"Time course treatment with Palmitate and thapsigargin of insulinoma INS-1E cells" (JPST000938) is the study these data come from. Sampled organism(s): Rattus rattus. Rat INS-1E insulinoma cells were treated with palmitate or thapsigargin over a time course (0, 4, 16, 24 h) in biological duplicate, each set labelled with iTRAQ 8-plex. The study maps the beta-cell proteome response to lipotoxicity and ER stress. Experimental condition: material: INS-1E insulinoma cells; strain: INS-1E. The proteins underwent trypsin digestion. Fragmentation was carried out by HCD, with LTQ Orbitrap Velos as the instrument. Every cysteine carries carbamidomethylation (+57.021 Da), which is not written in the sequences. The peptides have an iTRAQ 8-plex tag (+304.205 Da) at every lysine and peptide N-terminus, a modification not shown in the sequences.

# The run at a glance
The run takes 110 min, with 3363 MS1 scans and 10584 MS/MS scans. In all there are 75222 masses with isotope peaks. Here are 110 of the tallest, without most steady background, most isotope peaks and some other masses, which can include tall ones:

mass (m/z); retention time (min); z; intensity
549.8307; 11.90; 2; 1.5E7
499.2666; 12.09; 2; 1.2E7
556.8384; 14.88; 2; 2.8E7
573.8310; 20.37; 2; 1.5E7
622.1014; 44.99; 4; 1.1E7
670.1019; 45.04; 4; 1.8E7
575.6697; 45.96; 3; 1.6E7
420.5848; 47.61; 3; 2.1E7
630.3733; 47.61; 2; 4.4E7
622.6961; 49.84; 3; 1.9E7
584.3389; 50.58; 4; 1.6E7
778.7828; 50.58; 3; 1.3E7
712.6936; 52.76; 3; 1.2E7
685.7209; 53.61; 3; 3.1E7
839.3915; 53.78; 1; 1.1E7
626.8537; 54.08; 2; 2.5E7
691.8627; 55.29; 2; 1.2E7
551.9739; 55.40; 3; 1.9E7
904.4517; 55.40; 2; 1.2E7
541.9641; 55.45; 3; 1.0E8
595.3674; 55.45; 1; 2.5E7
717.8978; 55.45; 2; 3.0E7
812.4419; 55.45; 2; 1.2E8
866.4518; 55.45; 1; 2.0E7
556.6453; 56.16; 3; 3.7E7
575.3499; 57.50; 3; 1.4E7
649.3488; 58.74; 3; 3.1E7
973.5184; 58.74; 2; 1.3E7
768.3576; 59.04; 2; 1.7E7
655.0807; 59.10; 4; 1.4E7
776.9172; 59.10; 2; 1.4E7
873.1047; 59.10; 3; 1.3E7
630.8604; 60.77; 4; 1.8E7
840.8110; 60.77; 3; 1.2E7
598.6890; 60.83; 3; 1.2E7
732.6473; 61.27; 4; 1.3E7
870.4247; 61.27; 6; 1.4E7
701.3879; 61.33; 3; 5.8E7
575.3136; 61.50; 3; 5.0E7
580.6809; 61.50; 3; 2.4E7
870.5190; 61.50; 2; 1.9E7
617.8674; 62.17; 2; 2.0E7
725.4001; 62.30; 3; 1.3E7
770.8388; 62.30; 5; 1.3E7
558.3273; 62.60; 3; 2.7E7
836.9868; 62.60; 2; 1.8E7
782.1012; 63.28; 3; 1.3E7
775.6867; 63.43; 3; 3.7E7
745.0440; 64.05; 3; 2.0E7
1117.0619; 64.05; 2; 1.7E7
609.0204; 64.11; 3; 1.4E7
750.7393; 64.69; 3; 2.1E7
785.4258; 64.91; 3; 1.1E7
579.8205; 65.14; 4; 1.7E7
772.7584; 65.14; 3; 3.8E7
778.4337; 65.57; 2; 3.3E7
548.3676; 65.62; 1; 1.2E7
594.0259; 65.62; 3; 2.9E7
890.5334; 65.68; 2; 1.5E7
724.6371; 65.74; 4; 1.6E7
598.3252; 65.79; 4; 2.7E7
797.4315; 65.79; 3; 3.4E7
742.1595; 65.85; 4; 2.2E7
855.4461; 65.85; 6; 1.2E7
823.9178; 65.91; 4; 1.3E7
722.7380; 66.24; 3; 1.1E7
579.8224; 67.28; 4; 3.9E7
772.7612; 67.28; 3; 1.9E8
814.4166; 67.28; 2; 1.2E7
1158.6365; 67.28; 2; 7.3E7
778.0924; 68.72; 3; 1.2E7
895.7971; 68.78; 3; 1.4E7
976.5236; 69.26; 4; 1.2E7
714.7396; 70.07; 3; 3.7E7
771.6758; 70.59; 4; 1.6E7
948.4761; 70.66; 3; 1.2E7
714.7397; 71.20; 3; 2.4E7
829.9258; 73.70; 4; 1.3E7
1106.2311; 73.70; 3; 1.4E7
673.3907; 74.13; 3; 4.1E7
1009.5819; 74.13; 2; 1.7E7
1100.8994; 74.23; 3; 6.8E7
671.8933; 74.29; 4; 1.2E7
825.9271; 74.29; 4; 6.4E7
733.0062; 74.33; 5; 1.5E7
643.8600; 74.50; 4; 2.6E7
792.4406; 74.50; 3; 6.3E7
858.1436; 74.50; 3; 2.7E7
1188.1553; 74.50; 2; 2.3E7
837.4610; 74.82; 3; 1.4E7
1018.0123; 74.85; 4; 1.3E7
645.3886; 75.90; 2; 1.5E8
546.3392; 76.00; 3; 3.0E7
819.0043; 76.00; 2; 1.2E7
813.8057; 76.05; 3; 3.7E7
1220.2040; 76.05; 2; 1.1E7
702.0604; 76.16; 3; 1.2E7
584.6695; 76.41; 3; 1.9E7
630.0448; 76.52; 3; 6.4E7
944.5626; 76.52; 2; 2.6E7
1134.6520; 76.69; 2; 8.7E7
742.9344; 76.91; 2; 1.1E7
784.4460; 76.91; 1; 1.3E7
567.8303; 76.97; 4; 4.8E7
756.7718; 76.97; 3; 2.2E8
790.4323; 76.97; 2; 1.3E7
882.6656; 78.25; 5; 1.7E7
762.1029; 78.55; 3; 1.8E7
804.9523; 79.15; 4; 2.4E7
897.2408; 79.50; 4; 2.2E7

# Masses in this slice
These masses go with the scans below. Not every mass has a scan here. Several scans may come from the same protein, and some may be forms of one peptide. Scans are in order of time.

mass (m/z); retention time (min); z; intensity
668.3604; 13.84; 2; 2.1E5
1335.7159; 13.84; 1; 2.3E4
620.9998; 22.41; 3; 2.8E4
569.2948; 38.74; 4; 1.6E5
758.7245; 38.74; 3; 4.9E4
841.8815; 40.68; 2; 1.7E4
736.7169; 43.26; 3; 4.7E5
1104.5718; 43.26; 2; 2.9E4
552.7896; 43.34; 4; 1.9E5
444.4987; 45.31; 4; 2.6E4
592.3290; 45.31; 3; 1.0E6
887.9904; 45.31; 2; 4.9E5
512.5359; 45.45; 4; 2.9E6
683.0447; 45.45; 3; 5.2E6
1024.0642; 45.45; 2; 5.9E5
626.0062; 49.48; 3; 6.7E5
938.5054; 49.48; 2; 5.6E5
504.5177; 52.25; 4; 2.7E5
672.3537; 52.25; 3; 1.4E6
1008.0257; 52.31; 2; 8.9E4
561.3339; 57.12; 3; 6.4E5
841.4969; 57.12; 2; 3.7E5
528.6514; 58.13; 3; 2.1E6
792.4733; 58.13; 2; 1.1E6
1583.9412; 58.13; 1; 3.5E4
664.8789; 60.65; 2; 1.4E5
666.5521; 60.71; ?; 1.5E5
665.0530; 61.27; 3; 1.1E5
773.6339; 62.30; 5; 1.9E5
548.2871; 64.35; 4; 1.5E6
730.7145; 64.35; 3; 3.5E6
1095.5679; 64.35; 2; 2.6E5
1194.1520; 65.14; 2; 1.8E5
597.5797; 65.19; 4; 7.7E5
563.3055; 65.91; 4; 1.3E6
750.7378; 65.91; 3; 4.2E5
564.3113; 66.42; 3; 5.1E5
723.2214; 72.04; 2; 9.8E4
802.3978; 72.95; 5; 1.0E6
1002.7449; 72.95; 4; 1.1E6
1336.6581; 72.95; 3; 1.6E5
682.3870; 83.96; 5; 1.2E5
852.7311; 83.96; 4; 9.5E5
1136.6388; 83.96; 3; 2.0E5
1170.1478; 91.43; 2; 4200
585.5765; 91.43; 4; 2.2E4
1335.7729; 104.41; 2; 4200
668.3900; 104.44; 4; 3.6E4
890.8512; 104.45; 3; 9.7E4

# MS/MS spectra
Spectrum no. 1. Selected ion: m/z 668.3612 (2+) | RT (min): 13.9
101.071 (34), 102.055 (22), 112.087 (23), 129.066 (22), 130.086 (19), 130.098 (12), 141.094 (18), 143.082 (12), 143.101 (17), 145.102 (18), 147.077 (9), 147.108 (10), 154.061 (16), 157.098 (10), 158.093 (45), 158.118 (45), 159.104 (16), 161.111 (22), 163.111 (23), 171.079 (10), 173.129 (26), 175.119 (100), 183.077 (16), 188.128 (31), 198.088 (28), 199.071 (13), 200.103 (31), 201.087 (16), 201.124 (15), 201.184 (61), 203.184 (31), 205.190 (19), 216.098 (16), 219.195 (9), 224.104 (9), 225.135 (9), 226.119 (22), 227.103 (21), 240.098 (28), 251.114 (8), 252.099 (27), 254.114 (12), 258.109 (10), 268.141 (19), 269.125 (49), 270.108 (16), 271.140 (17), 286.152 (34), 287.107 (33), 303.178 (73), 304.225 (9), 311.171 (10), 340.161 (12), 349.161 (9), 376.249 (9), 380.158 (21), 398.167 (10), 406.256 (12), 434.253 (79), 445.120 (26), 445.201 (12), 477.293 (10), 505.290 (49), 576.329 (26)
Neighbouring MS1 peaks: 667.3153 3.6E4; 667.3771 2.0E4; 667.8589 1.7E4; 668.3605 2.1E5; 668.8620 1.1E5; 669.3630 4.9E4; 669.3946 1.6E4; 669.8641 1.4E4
Assigned peaks: y1 +R = 175.12, y2 +Q = 303.18, b1 +E = 434.25, b2 +A = 505.29, b3 +A = 576.33, y1-NH3 = 158.09, y2-NH3 = 286.15, a1 = 406.26, a2 = 477.29, int. AAQ = 271.14, imm Q = 101.07, imm E = 102.06, imm R-NH3 = 112.09
Peptide: EAAQSIEQR (prob. 99%)

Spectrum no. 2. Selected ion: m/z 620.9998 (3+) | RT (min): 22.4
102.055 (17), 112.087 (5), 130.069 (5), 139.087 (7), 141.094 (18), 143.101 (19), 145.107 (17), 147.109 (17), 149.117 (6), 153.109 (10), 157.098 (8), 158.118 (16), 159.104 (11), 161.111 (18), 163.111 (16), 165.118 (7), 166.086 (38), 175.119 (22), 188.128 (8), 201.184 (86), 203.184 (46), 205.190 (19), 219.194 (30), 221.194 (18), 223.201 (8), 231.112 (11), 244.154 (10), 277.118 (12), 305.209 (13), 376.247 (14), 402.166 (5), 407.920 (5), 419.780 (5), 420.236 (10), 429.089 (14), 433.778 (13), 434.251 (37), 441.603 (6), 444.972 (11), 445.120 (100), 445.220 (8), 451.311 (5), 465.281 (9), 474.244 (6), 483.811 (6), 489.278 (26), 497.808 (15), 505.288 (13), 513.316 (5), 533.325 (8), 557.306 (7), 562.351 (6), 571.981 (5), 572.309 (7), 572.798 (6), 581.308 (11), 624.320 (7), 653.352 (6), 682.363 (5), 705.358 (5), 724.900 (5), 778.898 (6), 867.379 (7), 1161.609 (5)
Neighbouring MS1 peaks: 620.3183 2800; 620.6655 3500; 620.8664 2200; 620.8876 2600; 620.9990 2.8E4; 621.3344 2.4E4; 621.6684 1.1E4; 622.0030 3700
Assigned peaks: y1 +F = 166.09, y7 = 867.38, b1 +E = 434.25, b2++ +K = 433.78, b3++ +Q = 497.81, b4++ +A = 533.33, y2-H2O = 277.12, y9-H2O++ = 705.36, b7-NH3++ = 724.90, imm E = 102.06, imm R-NH3 = 112.09, intact tag = 305.21
Peptide: EKQAREDTEF (prob. 99%)

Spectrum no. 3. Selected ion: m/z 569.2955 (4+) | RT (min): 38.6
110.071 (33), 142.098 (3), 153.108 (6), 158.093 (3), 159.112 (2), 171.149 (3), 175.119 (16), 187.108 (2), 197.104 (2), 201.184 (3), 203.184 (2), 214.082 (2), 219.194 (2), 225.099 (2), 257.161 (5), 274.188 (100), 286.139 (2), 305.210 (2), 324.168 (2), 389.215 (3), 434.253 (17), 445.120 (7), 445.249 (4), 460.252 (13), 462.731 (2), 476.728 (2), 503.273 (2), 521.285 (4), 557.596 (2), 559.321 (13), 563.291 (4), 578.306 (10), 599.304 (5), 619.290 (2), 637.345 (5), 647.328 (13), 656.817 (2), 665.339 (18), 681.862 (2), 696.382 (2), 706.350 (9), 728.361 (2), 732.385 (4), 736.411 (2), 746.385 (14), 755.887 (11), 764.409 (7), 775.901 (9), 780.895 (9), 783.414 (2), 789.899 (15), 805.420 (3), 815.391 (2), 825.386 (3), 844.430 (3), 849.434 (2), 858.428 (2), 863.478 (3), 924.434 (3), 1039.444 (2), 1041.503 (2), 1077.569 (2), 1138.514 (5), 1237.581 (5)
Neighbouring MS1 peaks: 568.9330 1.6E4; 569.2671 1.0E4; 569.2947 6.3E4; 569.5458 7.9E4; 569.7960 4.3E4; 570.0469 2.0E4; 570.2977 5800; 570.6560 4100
Assigned peaks: y1 +R = 175.12, y2 +V = 274.19, y3 +D = 389.22, y4 +A = 460.25, y5 +V = 559.32, y6 +H = 696.38, y7 +S = 783.41, y9 +EE = 1041.50, y10++ +R = 599.30, y11++ +D = 656.82, y12++ +V = 706.35, y13++ +V = 755.89, y14++ +V = 805.42, b1 +E = 434.25, b2 +S = 521.29, b3 +G = 578.31, b4 +S = 665.34, b5 +V = 764.41, b6 +V = 863.48, b8 +VD = 1077.57, b10++ +RE = 681.86, b11++ +E = 746.39, b12++ +S = 789.90, b13++ +H = 858.43, y1-NH3 = 158.09, y2-NH3 = 257.16, b2-H2O = 503.27, b4-H2O = 647.33, b12-H2O++ = 780.90, b13-H2O++ = 849.43, a4 = 637.35, a5 = 736.41, int. SV-CO = 159.11, int. SV = 187.11, int. SH-CO = 197.10, int. SH = 225.10, int. VAD = 286.14, int. SHV = 324.17, imm H = 110.07, intact tag = 305.21
Peptide: ESGSVVVDREESHVADVR (prob. 99%)

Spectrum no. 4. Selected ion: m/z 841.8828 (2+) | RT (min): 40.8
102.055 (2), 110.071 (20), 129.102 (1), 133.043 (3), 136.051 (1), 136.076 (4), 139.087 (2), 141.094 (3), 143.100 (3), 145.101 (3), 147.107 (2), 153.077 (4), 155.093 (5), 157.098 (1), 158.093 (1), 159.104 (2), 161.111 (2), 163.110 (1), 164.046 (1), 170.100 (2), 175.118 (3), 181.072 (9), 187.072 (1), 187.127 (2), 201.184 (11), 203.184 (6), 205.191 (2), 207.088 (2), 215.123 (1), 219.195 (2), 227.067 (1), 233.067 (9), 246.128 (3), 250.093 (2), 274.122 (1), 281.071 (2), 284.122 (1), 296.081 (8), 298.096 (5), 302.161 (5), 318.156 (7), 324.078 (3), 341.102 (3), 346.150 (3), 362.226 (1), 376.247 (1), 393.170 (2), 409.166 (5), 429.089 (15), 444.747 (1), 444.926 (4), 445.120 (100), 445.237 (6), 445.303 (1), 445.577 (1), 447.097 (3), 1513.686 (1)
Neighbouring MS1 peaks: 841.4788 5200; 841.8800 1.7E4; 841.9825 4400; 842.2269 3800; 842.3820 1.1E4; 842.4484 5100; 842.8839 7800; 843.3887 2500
Assigned peaks: -
Peptide: unknown

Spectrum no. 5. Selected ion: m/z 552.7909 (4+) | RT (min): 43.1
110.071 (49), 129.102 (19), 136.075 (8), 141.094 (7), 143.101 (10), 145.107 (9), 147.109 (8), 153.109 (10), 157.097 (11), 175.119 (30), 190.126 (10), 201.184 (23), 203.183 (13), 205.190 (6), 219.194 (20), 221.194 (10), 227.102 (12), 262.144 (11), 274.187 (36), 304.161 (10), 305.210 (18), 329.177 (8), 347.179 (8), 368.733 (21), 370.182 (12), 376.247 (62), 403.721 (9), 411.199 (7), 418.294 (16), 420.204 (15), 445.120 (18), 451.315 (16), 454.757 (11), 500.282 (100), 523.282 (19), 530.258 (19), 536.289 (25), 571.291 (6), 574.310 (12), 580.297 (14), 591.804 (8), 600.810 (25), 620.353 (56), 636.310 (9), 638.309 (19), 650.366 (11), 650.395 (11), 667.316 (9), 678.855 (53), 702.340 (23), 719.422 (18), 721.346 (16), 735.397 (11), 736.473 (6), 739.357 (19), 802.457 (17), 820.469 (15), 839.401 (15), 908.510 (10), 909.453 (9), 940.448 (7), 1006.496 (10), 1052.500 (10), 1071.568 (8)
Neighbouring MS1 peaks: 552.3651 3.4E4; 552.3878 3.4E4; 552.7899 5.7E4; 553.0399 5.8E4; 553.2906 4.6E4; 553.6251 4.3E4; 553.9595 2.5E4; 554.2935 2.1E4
Assigned peaks: y1 +R = 175.12, y2 +E = 304.16, y3++ +K = 368.73, y5 +GD = 908.51, y5++ = 454.76, y6 +Y = 1071.57, y6++ = 536.29, y7++ +E = 600.81, y9++ +GV = 678.86, y10++ +L = 735.40, b1 +A = 376.25, b2 +M(+15.99) = 523.28, b3 +D = 638.31, b4 +T = 739.36, b6 +LG = 909.45, y3-NH3 = 719.42, y7-H2O++ = 591.80, b3-CH4SO = 574.31, b4-H2O = 721.35, imm Y = 136.08, intact tag = 305.21
Peptide: AM(+15.99)DTLGVEYGDKER (prob. 99%)

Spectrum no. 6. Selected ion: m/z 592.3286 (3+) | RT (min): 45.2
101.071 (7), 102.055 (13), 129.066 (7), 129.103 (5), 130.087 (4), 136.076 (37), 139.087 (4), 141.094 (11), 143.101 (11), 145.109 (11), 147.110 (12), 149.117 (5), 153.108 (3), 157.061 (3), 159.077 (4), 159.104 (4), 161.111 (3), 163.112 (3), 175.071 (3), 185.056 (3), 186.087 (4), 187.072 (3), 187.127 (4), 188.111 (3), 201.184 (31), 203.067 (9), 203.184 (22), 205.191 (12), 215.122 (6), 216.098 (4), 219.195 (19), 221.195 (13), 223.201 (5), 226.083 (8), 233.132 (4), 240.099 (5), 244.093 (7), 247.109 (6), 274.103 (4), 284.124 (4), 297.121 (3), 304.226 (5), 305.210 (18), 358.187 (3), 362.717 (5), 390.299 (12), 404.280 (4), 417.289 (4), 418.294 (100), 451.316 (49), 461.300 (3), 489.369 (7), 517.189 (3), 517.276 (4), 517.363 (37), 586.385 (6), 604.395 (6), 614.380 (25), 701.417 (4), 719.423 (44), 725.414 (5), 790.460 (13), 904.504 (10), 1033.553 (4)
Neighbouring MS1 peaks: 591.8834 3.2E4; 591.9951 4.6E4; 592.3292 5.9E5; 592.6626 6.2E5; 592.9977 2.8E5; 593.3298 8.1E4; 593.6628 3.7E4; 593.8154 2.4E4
Assigned peaks: y1 +K = 451.32, y2 +Y = 614.38, b1 +L = 418.29, b2 +V = 517.36, b3 +S = 604.40, b4 +D = 719.42, b5 +A = 790.46, b6 +N = 904.50, b7 +E = 1033.55, y3-NH3 = 725.41, b3-H2O = 586.39, b4-H2O = 701.42, a1 = 390.30, a2 = 489.37, int. DA-CO = 159.08, int. SD-CO = 175.07, int. SD-H2O = 185.06, int. AN = 186.09, int. DA = 187.07, int. SD = 203.07, int. NE-CO = 216.10, int. NE-H2O = 226.08, int. NE = 244.09, int. SDA = 274.10, imm Q = 101.07, imm E = 102.06, imm Y = 136.08, intact tag = 305.21
Peptide: LVSDANEQYK (prob. 99%)

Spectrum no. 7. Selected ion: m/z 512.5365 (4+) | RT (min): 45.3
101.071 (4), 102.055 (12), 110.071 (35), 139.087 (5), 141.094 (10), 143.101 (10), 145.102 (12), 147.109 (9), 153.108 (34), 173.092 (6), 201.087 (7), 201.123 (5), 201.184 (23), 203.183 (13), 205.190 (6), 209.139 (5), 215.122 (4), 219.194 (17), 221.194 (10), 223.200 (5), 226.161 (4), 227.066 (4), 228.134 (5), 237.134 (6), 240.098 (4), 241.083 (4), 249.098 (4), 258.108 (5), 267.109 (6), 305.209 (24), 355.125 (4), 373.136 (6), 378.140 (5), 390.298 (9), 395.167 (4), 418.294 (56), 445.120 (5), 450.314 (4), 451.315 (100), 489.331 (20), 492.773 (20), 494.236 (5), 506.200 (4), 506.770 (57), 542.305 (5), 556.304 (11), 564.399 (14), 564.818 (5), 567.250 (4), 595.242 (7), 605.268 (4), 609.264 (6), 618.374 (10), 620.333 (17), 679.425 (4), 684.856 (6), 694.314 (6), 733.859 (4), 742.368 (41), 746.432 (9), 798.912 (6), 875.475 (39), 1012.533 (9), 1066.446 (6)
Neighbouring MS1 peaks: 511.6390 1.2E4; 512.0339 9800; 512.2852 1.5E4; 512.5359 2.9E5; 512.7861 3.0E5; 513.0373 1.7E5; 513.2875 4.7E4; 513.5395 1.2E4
Assigned peaks: y1 +K = 451.32, y1++ = 226.16, y2 +L = 564.40, y3 +D = 679.43, b1 +I = 418.29, b2 +A = 489.33, b3 +E = 618.37, b4 +Q = 746.43, b5 +E = 875.48, b6 +H = 1012.53, b6++ = 506.77, b7++ +V = 556.30, b8++ +Q = 620.33, b9++ +E = 684.86, b10++ +D = 742.37, b11++ +L = 798.91, b10-NH3++ = 733.86, a1 = 390.30, int. AE-CO = 173.09, int. AE = 201.09, int. HV-CO = 209.14, int. VQ = 228.13, int. HV = 237.13, int. EQ-H2O = 240.10, int. EH-H2O = 249.10, int. EQ = 258.11, int. EH = 267.11, int. QED-H2O = 355.13, int. QED = 373.14, int. QEH = 395.17, int. QEHV = 494.24, imm Q = 101.07, imm E = 102.06, imm H = 110.07, intact tag = 305.21
Peptide: IAEQEHVQEDLK (prob. 99%)

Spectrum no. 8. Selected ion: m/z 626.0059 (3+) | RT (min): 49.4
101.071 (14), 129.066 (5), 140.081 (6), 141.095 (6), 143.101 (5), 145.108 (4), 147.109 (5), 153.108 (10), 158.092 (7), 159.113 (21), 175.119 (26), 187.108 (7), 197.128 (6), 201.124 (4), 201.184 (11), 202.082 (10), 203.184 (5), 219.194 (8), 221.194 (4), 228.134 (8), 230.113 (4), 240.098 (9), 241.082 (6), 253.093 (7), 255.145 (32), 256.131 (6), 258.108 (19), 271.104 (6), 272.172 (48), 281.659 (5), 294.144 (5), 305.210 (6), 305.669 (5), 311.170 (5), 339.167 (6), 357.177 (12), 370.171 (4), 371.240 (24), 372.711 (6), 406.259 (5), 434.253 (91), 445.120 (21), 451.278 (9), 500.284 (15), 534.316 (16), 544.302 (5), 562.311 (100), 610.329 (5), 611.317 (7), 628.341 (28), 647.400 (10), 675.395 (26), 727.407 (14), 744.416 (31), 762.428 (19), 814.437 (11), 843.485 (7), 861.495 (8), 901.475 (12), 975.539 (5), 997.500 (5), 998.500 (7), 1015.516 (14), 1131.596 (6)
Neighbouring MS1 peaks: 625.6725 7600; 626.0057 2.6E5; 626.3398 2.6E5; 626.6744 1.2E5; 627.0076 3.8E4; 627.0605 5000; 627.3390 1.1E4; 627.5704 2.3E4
Assigned peaks: y1 +R = 175.12, y2 +P = 272.17, y3 +V = 371.24, y4 +E = 500.28, y5 +Q = 628.34, y6 +V = 727.41, y7 +S = 814.44, y8 +S = 901.48, y9 +N = 1015.52, b1 +E = 434.25, b2 +Q = 562.31, b3 +I = 675.40, b4 +S = 762.43, b5 +V = 861.50, b6 +N = 975.54, y1-NH3 = 158.09, y2-NH3 = 255.15, y5-H2O = 610.33, y5-NH3 = 611.32, y5-H2O++ = 305.67, y9-H2O = 997.50, y9-NH3 = 998.50, b2-H2O = 544.30, b4-H2O = 744.42, b5-H2O = 843.49, b8-H2O = 1131.60, a1 = 406.26, a2 = 534.32, a3 = 647.40, int. SV-CO = 159.11, int. SV = 187.11, int. VP = 197.13, int. IS = 201.12, int. NS = 202.08, int. VQ = 228.13, int. QE-CO = 230.11, int. QE-H2O = 240.10, int. QE = 258.11, int. VQE-H2O = 339.17, int. VQE = 357.18, imm Q = 101.07, intact tag = 305.21
Peptide: EQISVNSSVQEVPR (prob. 99%)

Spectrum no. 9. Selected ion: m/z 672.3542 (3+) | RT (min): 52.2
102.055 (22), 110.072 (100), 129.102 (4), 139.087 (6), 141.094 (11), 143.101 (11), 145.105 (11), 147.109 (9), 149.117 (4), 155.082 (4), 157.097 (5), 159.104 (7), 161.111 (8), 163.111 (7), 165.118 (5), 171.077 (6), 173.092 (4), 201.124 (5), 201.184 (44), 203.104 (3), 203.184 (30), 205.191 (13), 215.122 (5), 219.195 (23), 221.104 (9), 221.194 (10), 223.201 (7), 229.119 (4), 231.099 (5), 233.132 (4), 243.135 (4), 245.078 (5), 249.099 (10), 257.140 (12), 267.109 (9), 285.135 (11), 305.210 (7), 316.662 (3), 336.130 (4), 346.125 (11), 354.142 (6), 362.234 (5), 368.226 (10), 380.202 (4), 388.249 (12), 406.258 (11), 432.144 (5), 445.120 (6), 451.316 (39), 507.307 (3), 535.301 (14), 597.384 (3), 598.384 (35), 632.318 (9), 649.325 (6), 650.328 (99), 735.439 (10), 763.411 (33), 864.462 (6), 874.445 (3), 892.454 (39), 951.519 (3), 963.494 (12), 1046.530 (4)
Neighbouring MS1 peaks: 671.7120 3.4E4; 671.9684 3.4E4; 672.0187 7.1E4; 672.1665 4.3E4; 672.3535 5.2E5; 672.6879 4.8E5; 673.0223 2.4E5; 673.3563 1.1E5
Assigned peaks: y1 +K = 451.32, y2 +F = 598.38, y3 +H = 735.44, y3++ = 368.23, y5 +SE = 951.52, b1 +T = 406.26, b2 +E = 535.30, b3 +D = 650.33, b4 +L = 763.41, b5 +E = 892.45, b6 +A = 963.49, b3-H2O = 632.32, b5-H2O = 874.45, b7-H2O = 1046.53, a2 = 507.31, a5 = 864.46, int. AT-H2O = 155.08, int. AT = 173.09, int. DL-CO = 201.12, int. DL = 229.12, int. LE = 243.14, int. ED = 245.08, int. EH-H2O = 249.10, int. HF-CO = 257.14, int. EH = 267.11, int. HF = 285.14, int. SEH-H2O = 336.13, int. SEH = 354.14, imm E = 102.06, imm H = 110.07, intact tag = 305.21
Peptide: TEDLEATSEHFK (prob. 99%)

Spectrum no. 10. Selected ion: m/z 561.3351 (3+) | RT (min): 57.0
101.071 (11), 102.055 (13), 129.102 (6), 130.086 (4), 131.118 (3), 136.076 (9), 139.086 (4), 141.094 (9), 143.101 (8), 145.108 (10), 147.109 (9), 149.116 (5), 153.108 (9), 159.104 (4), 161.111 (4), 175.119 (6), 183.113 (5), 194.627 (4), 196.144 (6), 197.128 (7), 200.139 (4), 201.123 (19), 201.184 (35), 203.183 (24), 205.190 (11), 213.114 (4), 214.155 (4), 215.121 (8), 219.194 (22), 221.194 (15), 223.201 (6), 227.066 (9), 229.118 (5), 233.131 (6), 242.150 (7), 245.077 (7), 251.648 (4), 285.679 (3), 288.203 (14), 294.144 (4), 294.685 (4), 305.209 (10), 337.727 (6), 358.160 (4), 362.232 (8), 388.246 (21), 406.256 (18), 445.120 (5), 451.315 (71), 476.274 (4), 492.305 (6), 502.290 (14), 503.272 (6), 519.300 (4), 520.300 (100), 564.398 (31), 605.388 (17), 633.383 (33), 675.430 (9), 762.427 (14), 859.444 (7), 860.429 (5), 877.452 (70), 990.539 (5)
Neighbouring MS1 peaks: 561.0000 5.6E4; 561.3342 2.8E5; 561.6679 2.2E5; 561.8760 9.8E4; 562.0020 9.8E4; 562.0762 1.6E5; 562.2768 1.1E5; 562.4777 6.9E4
Assigned peaks: y1 +K = 451.32, y2 +I = 564.40, b1 +T = 406.26, b2 +N = 520.30, b3 +I = 633.38, b4 +E = 762.43, b5 +D = 877.45, b6 +L = 990.54, y3-NH3 = 675.43, b2-H2O = 502.29, b2-NH3 = 503.27, b5-H2O = 859.44, b5-NH3 = 860.43, a2 = 492.31, a3 = 605.39, int. DL-CO = 201.12, int. LQ-CO = 214.16, int. ED-H2O = 227.07, int. DL = 229.12, int. LQ = 242.15, int. ED = 245.08, int. IED = 358.16, imm Q = 101.07, imm E = 102.06, intact tag = 305.21
Peptide: TNIEDLQIK (prob. 99%)

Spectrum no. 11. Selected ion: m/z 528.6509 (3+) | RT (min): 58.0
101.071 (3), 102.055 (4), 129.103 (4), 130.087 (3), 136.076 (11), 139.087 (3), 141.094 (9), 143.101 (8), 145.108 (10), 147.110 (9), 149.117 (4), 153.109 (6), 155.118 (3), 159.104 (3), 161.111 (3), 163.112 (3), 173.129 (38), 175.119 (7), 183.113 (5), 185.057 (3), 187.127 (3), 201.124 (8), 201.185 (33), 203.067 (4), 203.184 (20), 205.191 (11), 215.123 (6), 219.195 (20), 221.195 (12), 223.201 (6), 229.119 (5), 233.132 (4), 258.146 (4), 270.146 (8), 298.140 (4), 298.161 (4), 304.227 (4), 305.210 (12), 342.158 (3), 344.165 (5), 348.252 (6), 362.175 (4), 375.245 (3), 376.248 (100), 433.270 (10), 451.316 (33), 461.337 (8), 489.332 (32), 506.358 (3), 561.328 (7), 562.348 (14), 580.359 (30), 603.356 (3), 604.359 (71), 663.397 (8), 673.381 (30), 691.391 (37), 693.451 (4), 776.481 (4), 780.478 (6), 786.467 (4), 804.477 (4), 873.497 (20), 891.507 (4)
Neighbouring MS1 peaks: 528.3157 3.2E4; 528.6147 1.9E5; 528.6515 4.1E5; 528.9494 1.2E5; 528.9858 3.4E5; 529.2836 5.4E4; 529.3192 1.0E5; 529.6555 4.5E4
Assigned peaks: y1 +K = 451.32, y2 +E = 580.36, y4 +SI = 780.48, b1 +A = 376.25, b2 +I = 489.33, b3 +D = 604.36, b4 +S = 691.39, b5 +L = 804.48, b6 +S = 891.51, y2-H2O = 562.35, b4-H2O = 673.38, b5-H2O = 786.47, b6-H2O = 873.50, a1 = 348.25, a2 = 461.34, a4 = 663.40, a5 = 776.48, int. SL-CO = 173.13, int. SL-H2O = 183.11, int. DS-H2O = 185.06, int. SL = 201.12, int. DS = 203.07, int. ID = 229.12, imm E = 102.06, intact tag = 305.21
Peptide: AIDSLSIEK (prob. 99%)

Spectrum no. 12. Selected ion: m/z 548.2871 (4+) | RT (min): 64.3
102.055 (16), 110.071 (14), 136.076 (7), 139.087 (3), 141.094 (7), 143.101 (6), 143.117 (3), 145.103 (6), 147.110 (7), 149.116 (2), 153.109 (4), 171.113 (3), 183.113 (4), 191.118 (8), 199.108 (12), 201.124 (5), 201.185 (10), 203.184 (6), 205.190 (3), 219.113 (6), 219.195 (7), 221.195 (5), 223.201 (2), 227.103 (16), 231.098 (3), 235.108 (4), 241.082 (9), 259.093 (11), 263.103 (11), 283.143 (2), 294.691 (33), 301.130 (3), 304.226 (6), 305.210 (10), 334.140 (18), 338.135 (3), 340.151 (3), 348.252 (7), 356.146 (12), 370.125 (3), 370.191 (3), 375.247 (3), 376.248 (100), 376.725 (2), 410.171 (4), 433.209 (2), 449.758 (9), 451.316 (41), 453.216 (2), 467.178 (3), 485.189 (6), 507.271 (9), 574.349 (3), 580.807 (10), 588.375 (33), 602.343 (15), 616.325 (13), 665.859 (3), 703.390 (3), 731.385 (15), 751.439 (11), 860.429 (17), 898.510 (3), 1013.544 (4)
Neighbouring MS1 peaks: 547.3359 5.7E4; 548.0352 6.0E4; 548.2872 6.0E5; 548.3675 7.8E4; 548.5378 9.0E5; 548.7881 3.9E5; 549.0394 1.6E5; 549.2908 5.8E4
Assigned peaks: y1 +K = 451.32, y2 +H = 588.38, y2++ = 294.69, y3 +Y = 751.44, y4 +F = 898.51, y4++ = 449.76, y5 +D = 1013.54, y5++ = 507.27, y6++ +F = 580.81, y7++ +A = 616.33, y8++ +V = 665.86, b1 +A = 376.25, b3 +PE = 602.34, b4 +E = 731.39, b5 +E = 860.43, a1 = 348.25, a3 = 574.35, a4 = 703.39, int. VA-CO = 143.12, int. VA = 171.11, int. AF-CO = 191.12, int. PE-CO = 199.11, int. AF = 219.11, int. PE = 227.10, int. EE-CO = 231.10, int. FD-CO = 235.11, int. EE-H2O = 241.08, int. EE = 259.09, int. FD = 263.10, int. YH = 301.13, int. AFD = 334.14, int. PEE-H2O = 338.14, int. PEE = 356.15, int. FDF = 410.17, int. VAFD = 433.21, int. PEEE = 485.19, imm E = 102.06, imm H = 110.07, imm Y = 136.08, intact tag = 305.21
Peptide: APEEEVAFDFYHK (prob. 99%)

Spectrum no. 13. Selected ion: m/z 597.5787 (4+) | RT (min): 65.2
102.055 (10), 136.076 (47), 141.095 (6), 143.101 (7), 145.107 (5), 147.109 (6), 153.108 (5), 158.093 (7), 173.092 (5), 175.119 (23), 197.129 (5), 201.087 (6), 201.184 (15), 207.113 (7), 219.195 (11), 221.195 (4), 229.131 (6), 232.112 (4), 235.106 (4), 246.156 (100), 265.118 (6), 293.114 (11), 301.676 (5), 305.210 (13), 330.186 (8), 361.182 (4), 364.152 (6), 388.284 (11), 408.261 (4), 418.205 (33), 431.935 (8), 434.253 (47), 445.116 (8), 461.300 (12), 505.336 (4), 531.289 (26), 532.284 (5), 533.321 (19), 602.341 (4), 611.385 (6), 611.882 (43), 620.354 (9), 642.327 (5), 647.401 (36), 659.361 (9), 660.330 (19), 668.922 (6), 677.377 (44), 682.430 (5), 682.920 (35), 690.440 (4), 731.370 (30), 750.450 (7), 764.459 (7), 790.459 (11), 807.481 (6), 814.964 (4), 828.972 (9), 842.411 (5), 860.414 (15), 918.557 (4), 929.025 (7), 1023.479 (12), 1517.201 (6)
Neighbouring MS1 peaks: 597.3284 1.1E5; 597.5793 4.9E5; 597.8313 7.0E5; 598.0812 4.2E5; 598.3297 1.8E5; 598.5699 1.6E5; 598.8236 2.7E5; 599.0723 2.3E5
Assigned peaks: y1 +R = 175.12, y2 +A = 246.16, y3 +D = 361.18, y4 +G = 418.21, y5 +L = 531.29, y6 +E = 660.33, y7 +A = 731.37, y8 +E = 860.41, y9 +Y = 1023.48, b1 +E = 434.25, b2 +V = 533.32, b3 +S = 620.35, b4 +G = 677.38, b5 +I = 790.46, b6++ +K = 611.88, b7++ +A = 647.40, b8++ +A = 682.92, b9++ +Y = 764.46, b10++ +E = 828.97, b12++ +AE = 929.03, y1-NH3 = 158.09, y2-NH3 = 229.13, y6-H2O = 642.33, y8-H2O = 842.41, b3-H2O = 602.34, b4-H2O = 659.36, a2 = 505.34, int. EA-CO = 173.09, int. EA = 201.09, int. AY-CO = 207.11, int. AY = 235.11, int. YE-CO = 265.12, int. YE = 293.11, int. AYE = 364.15, int. SGIK = 690.44, imm E = 102.06, imm Y = 136.08, intact tag = 305.21, y5 13C = 532.28
Peptide: EVSGIKAAYEAELGDAR (prob. 99%)

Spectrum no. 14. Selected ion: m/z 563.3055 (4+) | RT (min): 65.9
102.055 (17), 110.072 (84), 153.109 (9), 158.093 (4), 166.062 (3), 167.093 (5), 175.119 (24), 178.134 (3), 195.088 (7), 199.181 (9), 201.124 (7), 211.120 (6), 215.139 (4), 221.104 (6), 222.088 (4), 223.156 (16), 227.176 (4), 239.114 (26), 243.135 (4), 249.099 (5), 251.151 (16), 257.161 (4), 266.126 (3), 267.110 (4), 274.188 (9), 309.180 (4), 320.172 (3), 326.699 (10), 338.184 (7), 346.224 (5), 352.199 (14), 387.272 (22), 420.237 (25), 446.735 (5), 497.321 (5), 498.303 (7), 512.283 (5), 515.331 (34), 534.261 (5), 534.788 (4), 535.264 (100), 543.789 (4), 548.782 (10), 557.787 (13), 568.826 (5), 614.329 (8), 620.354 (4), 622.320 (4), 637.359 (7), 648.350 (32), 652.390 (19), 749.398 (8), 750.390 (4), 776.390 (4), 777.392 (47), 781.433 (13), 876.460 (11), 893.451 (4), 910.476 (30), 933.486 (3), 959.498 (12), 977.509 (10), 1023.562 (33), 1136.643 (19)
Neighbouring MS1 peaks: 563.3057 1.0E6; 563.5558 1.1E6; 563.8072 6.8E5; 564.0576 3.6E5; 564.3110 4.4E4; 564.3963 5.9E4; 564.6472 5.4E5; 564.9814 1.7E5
Assigned peaks: y1 +R = 175.12, y2 +V = 274.19, y3 +L = 387.27, y4 +Q = 515.33, y5 +H = 652.39, y5++ = 326.70, y6 +E = 781.43, y7 +E = 910.48, y8 +I = 1023.56, y8++ = 512.28, y9 +L = 1136.64, y9++ = 568.83, y10++ +H = 637.36, b1 +D = 420.24, b2 +D = 535.26, b3 +L = 648.35, b4 +E = 777.39, b5 +V = 876.46, b6 +T = 977.51, b7++ +H = 557.79, b8++ +L = 614.33, y1-NH3 = 158.09, y2-NH3 = 257.16, y4-H2O = 497.32, y4-NH3 = 498.30, y7-NH3 = 893.45, y7-H2O++ = 446.74, b6-H2O = 959.50, b7-H2O++ = 548.78, a3 = 620.35, a4 = 749.40, int. LI-CO = 199.18, int. VT = 201.12, int. TH-CO = 211.12, int. LE-CO = 215.14, int. TH-H2O = 221.10, int. HL-CO = 223.16, int. LI = 227.18, int. TH = 239.11, int. LE = 243.14, int. EH-H2O = 249.10, int. HL = 251.15, int. HQ = 266.13, int. EH = 267.11, int. VTH-H2O = 320.17, int. VTH = 338.18, int. THL = 352.20, imm E = 102.06, imm H = 110.07, a4 13C = 750.39
Peptide: DDLEVTHLIEEHQLVR (prob. 99%)

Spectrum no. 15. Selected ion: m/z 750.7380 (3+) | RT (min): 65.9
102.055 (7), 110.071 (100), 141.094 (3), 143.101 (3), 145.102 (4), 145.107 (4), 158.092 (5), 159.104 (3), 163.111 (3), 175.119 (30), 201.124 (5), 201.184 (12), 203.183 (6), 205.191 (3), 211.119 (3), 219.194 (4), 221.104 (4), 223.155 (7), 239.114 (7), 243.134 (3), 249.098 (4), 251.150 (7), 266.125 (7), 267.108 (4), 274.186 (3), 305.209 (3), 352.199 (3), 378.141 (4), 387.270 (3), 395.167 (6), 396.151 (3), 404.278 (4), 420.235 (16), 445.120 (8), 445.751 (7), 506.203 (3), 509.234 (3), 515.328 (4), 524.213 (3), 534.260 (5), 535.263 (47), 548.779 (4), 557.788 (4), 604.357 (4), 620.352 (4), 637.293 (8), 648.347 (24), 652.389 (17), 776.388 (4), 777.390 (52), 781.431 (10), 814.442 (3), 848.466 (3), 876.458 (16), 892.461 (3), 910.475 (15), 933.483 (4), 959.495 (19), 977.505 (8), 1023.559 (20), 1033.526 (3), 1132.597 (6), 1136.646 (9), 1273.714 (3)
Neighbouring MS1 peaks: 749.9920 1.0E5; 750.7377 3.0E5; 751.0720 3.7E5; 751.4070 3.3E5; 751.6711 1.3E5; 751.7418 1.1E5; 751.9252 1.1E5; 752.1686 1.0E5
The same neutral mass as scan 14, at another charge and at about the same time. The peaks in common include scan 14's y2, y3, y4, y5, y6, y7, y8 and y9.
Assigned peaks: y1 +R = 175.12, y2 +V = 274.19, y3 +L = 387.27, y4 +Q = 515.33, y5 +H = 652.39, y6 +E = 781.43, y7 +E = 910.48, y8 +I = 1023.56, y9 +L = 1136.65, y10 +H = 1273.71, b1 +D = 420.24, b2 +D = 535.26, b3 +L = 648.35, b4 +E = 777.39, b5 +V = 876.46, b6 +T = 977.51, b7++ +H = 557.79, y1-NH3 = 158.09, y7-H2O = 892.46, b6-H2O = 959.50, b7-H2O++ = 548.78, a3 = 620.35, a5 = 848.47, int. VT = 201.12, int. TH-CO = 211.12, int. TH-H2O = 221.10, int. HL-CO = 223.16, int. TH = 239.11, int. LE = 243.13, int. EH-H2O = 249.10, int. HL = 251.15, int. HQ = 266.13, int. EH = 267.11, int. THL = 352.20, int. EEH-H2O = 378.14, int. EHQ = 395.17, int. EEH = 396.15, int. IEEH = 509.23, int. EEHQ = 524.21, imm E = 102.06, imm H = 110.07, intact tag = 305.21
Peptide: DDLEVTHLIEEHQLVR (prob. 99%)

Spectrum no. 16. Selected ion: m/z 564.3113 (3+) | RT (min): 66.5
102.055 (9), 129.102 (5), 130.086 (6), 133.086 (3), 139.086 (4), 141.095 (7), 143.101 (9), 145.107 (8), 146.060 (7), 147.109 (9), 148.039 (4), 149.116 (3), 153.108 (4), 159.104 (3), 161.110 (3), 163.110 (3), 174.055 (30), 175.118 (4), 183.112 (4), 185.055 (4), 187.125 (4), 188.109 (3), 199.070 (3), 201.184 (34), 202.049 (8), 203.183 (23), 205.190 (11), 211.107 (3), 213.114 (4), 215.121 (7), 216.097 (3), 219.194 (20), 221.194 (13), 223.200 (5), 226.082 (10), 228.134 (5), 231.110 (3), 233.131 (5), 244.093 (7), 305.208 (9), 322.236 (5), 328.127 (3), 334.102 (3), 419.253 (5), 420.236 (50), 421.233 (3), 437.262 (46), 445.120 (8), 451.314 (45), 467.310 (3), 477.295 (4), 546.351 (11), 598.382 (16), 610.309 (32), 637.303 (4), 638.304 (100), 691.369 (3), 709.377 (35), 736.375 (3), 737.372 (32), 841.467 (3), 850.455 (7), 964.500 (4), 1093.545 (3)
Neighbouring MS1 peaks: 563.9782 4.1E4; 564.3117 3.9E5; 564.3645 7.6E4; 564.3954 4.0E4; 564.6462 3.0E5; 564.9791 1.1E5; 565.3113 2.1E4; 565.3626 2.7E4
Assigned peaks: y1 +K = 451.31, y2 +F = 598.38, y4 +NE = 841.47, y4++ = 421.23, b1 +D = 420.24, b2 +W(+31.99) = 638.30, b3 +V = 737.37, b4 +L = 850.46, b5 +N = 964.50, b6 +E = 1093.55, a2 = 610.31, a3 = 709.38, int. NE-CO = 216.10, int. NE-H2O = 226.08, int. LN = 228.13, int. NE = 244.09, imm E = 102.06, intact tag = 305.21
Peptide: DW(+31.99)VLNEFK (prob. 90%)

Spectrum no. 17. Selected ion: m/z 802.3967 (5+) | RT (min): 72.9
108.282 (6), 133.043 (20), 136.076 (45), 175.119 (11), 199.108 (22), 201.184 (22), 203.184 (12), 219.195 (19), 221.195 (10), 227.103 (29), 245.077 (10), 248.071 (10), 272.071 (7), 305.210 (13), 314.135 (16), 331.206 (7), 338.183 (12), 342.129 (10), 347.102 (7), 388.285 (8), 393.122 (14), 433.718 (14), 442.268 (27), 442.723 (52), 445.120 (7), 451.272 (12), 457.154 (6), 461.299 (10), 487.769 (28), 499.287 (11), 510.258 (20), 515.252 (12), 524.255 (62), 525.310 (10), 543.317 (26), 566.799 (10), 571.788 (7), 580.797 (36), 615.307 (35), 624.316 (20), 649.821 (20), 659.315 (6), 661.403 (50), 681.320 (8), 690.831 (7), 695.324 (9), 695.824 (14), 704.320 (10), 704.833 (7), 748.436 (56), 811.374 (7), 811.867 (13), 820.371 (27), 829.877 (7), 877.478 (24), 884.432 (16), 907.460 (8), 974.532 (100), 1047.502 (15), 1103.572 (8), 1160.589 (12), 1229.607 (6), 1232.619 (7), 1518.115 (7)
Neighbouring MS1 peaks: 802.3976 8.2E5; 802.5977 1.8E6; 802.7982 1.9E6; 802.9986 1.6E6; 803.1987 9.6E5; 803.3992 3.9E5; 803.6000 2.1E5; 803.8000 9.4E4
Assigned peaks: y1 +R = 175.12, y2 +Y = 338.18, y3 +L = 451.27, y5 +PL = 661.40, y5++ = 331.21, y6 +S = 748.44, y7 +E = 877.48, y8 +P = 974.53, y8++ = 487.77, y9 +E = 1103.57, y10 +E = 1232.62, b1 +H = 442.27, b2 +T = 543.32, b5 +PED = 884.43, b5++ = 442.72, b6 +Y = 1047.50, b6++ = 524.26, b7 +L = 1160.59, b7++ = 580.80, b8++ +S = 624.32, b9++ +C = 704.32, b2-H2O = 525.31, b5-H2O++ = 433.72, b6-H2O++ = 515.25, b7-H2O++ = 571.79, b8-H2O = 1229.61, b8-H2O++ = 615.31, b9-H2O++ = 695.32, b11-H2O++ = 820.37, int. TP = 199.11, int. PE = 227.10, int. ED = 245.08, int. SC = 248.07, int. PES = 314.14, int. PED = 342.13, int. CAD = 347.10, imm C(cam) = 133.04, imm Y = 136.08, intact tag = 305.21, b9-H2O++ 13C = 695.82, b9++ 13C = 704.83
Peptide: HTPEDYLSCYSVLKQCADEEPESPLLYR (prob. 99%)

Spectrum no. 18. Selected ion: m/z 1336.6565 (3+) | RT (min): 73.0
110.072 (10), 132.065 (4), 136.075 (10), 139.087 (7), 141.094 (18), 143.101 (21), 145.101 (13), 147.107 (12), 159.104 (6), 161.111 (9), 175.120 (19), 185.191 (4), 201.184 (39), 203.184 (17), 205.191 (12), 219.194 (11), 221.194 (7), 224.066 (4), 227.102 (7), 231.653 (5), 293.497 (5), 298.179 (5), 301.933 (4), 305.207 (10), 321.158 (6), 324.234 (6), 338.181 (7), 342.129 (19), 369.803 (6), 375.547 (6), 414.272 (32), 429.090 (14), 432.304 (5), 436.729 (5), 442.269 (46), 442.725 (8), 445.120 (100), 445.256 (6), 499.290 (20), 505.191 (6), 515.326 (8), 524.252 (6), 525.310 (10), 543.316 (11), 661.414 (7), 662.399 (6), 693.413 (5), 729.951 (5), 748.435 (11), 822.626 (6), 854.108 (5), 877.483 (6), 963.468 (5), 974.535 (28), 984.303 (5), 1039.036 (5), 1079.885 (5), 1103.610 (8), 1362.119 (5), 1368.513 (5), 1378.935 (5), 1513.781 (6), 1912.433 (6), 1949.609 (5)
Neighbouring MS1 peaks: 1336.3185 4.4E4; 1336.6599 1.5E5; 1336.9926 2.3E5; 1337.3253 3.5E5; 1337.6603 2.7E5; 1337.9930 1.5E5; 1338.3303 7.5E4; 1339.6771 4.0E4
The same neutral mass as scan 17, at another charge and at about the same time. Recurring here: that scan's b5++, b6++, y1, y2, y5, y6, y7 and y8.
Assigned peaks: y1 +R = 175.12, y2 +Y = 338.18, y5 +PLL = 661.41, y6 +S = 748.44, y7 +E = 877.48, y8 +P = 974.54, b1 +H = 442.27, b2 +T = 543.32, b5++ +PED = 442.73, b6++ +Y = 524.25, y2-NH3 = 321.16, b2-H2O = 525.31, a1 = 414.27, a2 = 515.33, int. SPL = 298.18, int. PLL = 324.23, int. PED = 342.13, int. PEDY = 505.19, imm H = 110.07, imm Y = 136.08
Peptide: HTPEDYLSCYSVLKQCADEEPESPLLYR (prob. 90%)

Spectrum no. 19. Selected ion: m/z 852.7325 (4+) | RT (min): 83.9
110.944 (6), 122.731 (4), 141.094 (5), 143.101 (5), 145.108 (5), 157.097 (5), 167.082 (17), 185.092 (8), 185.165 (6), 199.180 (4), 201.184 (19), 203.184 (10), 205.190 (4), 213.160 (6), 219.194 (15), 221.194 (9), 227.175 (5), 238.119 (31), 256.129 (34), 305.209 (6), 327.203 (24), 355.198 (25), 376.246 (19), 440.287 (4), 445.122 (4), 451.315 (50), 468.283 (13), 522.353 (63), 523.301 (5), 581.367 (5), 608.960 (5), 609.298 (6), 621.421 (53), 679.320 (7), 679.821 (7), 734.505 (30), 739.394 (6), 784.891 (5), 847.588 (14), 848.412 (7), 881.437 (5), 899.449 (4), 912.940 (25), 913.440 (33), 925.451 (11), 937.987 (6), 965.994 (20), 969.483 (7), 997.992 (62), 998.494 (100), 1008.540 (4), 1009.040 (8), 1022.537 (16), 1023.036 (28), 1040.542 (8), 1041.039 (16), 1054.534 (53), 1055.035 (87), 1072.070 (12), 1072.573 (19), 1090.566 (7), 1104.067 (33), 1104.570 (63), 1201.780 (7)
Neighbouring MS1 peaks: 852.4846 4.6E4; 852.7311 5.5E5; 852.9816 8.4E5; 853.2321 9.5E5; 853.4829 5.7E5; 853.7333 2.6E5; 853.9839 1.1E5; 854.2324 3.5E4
Assigned peaks: y1 +K = 451.32, y2 +A = 522.35, y3 +V = 621.42, y4 +I = 734.51, y5 +L = 847.59, y9 = 1201.78, b1 +A = 376.25, b4 +FSE = 739.39, b6 +AD = 925.45, b9++ +M(+15.99)ER = 679.32, b12++ +PLQ = 848.41, b13++ +E = 912.94, b14++ +L = 969.48, b15++ +G = 997.99, b16++ +L = 1054.53, b17++ +V = 1104.07, int. PSA-H2O = 238.12, int. PSA = 256.13, int. VPSA = 355.20, int. PSAVL = 468.28, int. PSAVLI = 581.37, intact tag = 305.21, b9++ 13C = 679.82, b13++ 13C = 913.44, b15++ 13C = 998.49, b16++ 13C = 1055.04, b17++ 13C = 1104.57
Peptide: AFSEADM(+15.99)ERPLQELGLVPSAVLIVAK (prob. 99%)

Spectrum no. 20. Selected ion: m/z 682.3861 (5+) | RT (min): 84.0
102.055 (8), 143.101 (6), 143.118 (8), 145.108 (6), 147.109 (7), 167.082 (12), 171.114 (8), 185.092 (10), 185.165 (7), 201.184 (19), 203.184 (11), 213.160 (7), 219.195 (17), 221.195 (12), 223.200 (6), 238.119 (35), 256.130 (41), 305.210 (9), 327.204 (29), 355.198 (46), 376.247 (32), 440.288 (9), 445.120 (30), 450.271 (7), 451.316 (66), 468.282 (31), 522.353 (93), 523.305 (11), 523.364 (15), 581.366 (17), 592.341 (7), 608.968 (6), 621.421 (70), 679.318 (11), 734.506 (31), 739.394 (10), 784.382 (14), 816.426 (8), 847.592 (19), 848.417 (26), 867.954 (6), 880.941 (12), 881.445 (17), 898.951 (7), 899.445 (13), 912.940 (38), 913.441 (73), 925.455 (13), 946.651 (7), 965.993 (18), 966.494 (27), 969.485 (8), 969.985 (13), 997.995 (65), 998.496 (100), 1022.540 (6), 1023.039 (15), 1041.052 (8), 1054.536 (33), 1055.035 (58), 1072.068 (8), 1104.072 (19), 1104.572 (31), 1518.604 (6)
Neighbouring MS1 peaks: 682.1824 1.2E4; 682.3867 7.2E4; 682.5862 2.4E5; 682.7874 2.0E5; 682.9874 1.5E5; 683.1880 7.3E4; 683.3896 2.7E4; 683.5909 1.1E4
Same neutral mass as scan 19, at another charge and at about the same time. The peaks in common include that scan's b15++, b16++, b17++, y1, y2, y3, y4 and y5.
Assigned peaks: y1 +K = 451.32, y2 +A = 522.35, y3 +V = 621.42, y4 +I = 734.51, y5 +L = 847.59, y6 +V = 946.65, b1 +A = 376.25, b2 +F = 523.31, b4 +SE = 739.39, b6 +AD = 925.46, b9++ +M(+15.99)ER = 679.32, b11++ +PL = 784.38, b12++ +Q = 848.42, b13++ +E = 912.94, b14++ +L = 969.49, b15++ +G = 998.00, b16++ +L = 1054.54, b17++ +V = 1104.07, b3-H2O = 592.34, int. LG-CO = 143.12, int. PS-H2O = 167.08, int. LG = 171.11, int. PS = 185.09, int. LV-CO = 185.17, int. LV = 213.16, int. PSA-H2O = 238.12, int. PSA = 256.13, int. VPSA = 355.20, int. PSAVL = 468.28, int. PSAVLI = 581.37, imm E = 102.06, intact tag = 305.21, y2 13C = 523.36, b13++ 13C = 913.44, b14++ 13C = 969.99, b15++ 13C = 998.50, b16++ 13C = 1055.04, b17++ 13C = 1104.57
Peptide: AFSEADM(+15.99)ERPLQELGLVPSAVLIVAK (prob. 99%)

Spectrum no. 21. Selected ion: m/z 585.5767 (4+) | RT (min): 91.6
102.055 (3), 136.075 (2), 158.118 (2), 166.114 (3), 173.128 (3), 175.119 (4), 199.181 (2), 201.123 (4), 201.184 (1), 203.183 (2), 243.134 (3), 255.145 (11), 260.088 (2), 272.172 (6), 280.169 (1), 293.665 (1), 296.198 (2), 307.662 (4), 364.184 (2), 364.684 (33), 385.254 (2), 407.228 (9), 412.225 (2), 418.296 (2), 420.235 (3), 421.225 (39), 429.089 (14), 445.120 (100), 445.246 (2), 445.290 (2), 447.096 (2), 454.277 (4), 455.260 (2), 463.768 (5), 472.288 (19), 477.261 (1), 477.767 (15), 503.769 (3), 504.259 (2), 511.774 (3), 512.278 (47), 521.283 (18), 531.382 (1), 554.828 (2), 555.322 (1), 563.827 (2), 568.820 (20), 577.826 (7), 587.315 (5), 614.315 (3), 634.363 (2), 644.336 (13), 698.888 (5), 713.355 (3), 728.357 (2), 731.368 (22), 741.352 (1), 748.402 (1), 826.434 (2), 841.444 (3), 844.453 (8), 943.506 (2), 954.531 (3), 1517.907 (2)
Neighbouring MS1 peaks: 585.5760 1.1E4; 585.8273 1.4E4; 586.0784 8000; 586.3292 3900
Assigned peaks: y1 +R = 175.12, y2 +P = 272.17, y3 +L = 385.25, y4 +S = 472.29, y5 +D = 587.32, y6 +G = 644.34, y7 +S = 731.37, y8 +L = 844.45, y9 +V = 943.51, b1 +D = 420.24, b2 +G = 477.26, b3 +H = 614.32, b3++ = 307.66, b4 +N = 728.36, b4++ = 364.68, b5 +L = 841.44, b5++ = 421.23, b6 +I = 954.53, b6++ = 477.77, b7++ +S = 521.28, b8++ +L = 577.83, b9++ +L = 634.36, b10++ +E = 698.89, y2-NH3 = 255.15, y4-H2O = 454.28, y4-NH3 = 455.26, y7-H2O = 713.36, y8-H2O = 826.43, b5-H2O++ = 412.23, b7-H2O++ = 512.28, b8-H2O++ = 568.82, int. IS-CO = 173.13, int. IS = 201.12, int. LE = 243.13, int. SGD = 260.09, imm E = 102.06
Peptide: DGHNLISLLEVLSGDSLPR (prob. 99%)

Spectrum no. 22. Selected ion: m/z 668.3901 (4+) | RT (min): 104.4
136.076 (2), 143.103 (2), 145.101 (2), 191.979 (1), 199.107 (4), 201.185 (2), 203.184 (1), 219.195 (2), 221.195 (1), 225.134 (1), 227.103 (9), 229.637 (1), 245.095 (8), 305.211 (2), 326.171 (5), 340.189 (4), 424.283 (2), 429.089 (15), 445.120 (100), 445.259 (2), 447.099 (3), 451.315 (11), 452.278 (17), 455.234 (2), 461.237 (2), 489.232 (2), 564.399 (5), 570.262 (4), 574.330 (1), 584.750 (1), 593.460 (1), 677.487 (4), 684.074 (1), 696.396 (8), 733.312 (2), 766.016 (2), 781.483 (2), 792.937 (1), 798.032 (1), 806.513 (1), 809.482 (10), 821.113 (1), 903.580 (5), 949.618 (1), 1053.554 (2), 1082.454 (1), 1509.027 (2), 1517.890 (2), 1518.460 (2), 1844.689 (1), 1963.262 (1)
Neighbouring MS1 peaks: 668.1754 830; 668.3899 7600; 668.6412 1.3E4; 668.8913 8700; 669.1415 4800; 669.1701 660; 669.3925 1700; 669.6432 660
Assigned peaks: y1 +K = 451.32, y2 +L = 564.40, y3 +L = 677.49, y4 +E = 806.51, y5 +P = 903.58, b1 +F = 452.28, b3 +PF = 696.40, b4 +I = 809.48, b6 +PM(+15.99) = 1053.55, a1 = 424.28, a4 = 781.48, int. PLD = 326.17, int. LPE = 340.19, int. IPM(+15.99)P = 455.23, int. PLDY = 489.23, int. PM(+15.99)PLD = 570.26, int. PM(+15.99)PLDY = 733.31, imm Y = 136.08, intact tag = 305.21
Peptide: FPFIPM(+15.99)PLDYILPELLK (prob. 99%)

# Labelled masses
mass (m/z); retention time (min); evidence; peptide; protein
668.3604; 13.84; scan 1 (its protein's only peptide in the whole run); EAAQSIEQR; Dennd5b (rests on one peptide)
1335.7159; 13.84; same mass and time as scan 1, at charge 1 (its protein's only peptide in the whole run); EAAQSIEQR; Dennd5b (rests on one peptide)
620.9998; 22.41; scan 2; EKQAREDTEF; Cacybp
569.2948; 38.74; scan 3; ESGSVVVDREESHVADVR; Mia3
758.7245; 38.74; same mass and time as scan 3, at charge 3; ESGSVVVDREESHVADVR; Mia3
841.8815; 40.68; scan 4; unknown; -
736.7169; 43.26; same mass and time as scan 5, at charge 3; AM(+15.99)DTLGVEYGDKER; Gnao1
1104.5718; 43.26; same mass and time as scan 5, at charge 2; AM(+15.99)DTLGVEYGDKER; Gnao1
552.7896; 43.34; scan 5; AM(+15.99)DTLGVEYGDKER; Gnao1
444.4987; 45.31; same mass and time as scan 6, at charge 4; LVSDANEQYK; Macf1
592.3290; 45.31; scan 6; LVSDANEQYK; Macf1
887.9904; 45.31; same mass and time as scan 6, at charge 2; LVSDANEQYK; Macf1
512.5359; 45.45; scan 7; IAEQEHVQEDLK; Macf1
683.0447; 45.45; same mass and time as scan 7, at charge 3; IAEQEHVQEDLK; Macf1
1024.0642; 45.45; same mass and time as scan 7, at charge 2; IAEQEHVQEDLK; Macf1
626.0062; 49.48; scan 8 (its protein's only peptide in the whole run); EQISVNSSVQEVPR; Fbxo30 (rests on one peptide)
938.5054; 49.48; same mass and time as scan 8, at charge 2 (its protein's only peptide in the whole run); EQISVNSSVQEVPR; Fbxo30 (rests on one peptide)
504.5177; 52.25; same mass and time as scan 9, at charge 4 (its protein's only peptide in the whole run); TEDLEATSEHFK; Vamp8 (rests on one peptide)
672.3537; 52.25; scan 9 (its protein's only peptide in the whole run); TEDLEATSEHFK; Vamp8 (rests on one peptide)
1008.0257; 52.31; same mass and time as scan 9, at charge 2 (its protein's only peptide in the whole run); TEDLEATSEHFK; Vamp8 (rests on one peptide)
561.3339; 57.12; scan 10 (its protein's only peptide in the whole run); TNIEDLQIK; Rsbn1l (rests on one peptide)
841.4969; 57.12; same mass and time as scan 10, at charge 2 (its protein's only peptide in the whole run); TNIEDLQIK; Rsbn1l (rests on one peptide)
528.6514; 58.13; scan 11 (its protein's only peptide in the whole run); AIDSLSIEK; Sardh (rests on one peptide)
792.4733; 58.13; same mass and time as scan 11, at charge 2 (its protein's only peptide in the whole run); AIDSLSIEK; Sardh (rests on one peptide)
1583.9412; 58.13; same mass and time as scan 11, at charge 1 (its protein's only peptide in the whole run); AIDSLSIEK; Sardh (rests on one peptide)
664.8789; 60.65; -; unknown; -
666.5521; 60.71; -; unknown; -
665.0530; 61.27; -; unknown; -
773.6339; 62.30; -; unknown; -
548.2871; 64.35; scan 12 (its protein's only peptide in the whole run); APEEEVAFDFYHK; Ubr1 (rests on one peptide)
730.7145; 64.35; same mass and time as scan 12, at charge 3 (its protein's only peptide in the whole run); APEEEVAFDFYHK; Ubr1 (rests on one peptide)
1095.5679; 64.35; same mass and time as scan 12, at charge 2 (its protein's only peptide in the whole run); APEEEVAFDFYHK; Ubr1 (rests on one peptide)
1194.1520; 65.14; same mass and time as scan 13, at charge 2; EVSGIKAAYEAELGDAR; Lmna
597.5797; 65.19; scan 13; EVSGIKAAYEAELGDAR; Lmna
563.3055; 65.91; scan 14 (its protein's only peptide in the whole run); DDLEVTHLIEEHQLVR; Ro60 (rests on one peptide)
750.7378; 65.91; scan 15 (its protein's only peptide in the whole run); DDLEVTHLIEEHQLVR; Ro60 (rests on one peptide)
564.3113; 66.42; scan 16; DW(+31.99)VLNEFK; Ddx5
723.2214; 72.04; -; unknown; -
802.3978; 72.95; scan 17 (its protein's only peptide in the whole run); HTPEDYLSCYSVLKQCADEEPESPLLYR; Rassf6 (rests on one peptide)
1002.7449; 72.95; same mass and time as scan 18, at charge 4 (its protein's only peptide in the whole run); HTPEDYLSCYSVLKQCADEEPESPLLYR; Rassf6 (rests on one peptide)
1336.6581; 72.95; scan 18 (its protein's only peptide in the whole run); HTPEDYLSCYSVLKQCADEEPESPLLYR; Rassf6 (rests on one peptide)
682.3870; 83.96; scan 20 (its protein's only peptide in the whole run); AFSEADM(+15.99)ERPLQELGLVPSAVLIVAK; Ubxn1 (rests on one peptide)
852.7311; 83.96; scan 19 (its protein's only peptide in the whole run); AFSEADM(+15.99)ERPLQELGLVPSAVLIVAK; Ubxn1 (rests on one peptide)
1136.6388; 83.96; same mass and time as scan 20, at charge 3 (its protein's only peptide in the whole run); AFSEADM(+15.99)ERPLQELGLVPSAVLIVAK; Ubxn1 (rests on one peptide)
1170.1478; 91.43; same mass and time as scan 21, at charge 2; DGHNLISLLEVLSGDSLPR; Plec
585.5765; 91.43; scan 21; DGHNLISLLEVLSGDSLPR; Plec
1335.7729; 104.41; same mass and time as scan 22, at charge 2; FPFIPM(+15.99)PLDYILPELLK; Bckdk
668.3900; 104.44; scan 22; FPFIPM(+15.99)PLDYILPELLK; Bckdk
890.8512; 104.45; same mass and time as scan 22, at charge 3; FPFIPM(+15.99)PLDYILPELLK; Bckdk

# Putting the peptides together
- Scans 6 and 7: 2 peptides of Microtubule-actin cross-linking factor 1 (Macf1, D3ZHV2, Rattus norvegicus). These scans cover residues 1091-1102 and 3686-3695 of its 5430 residues.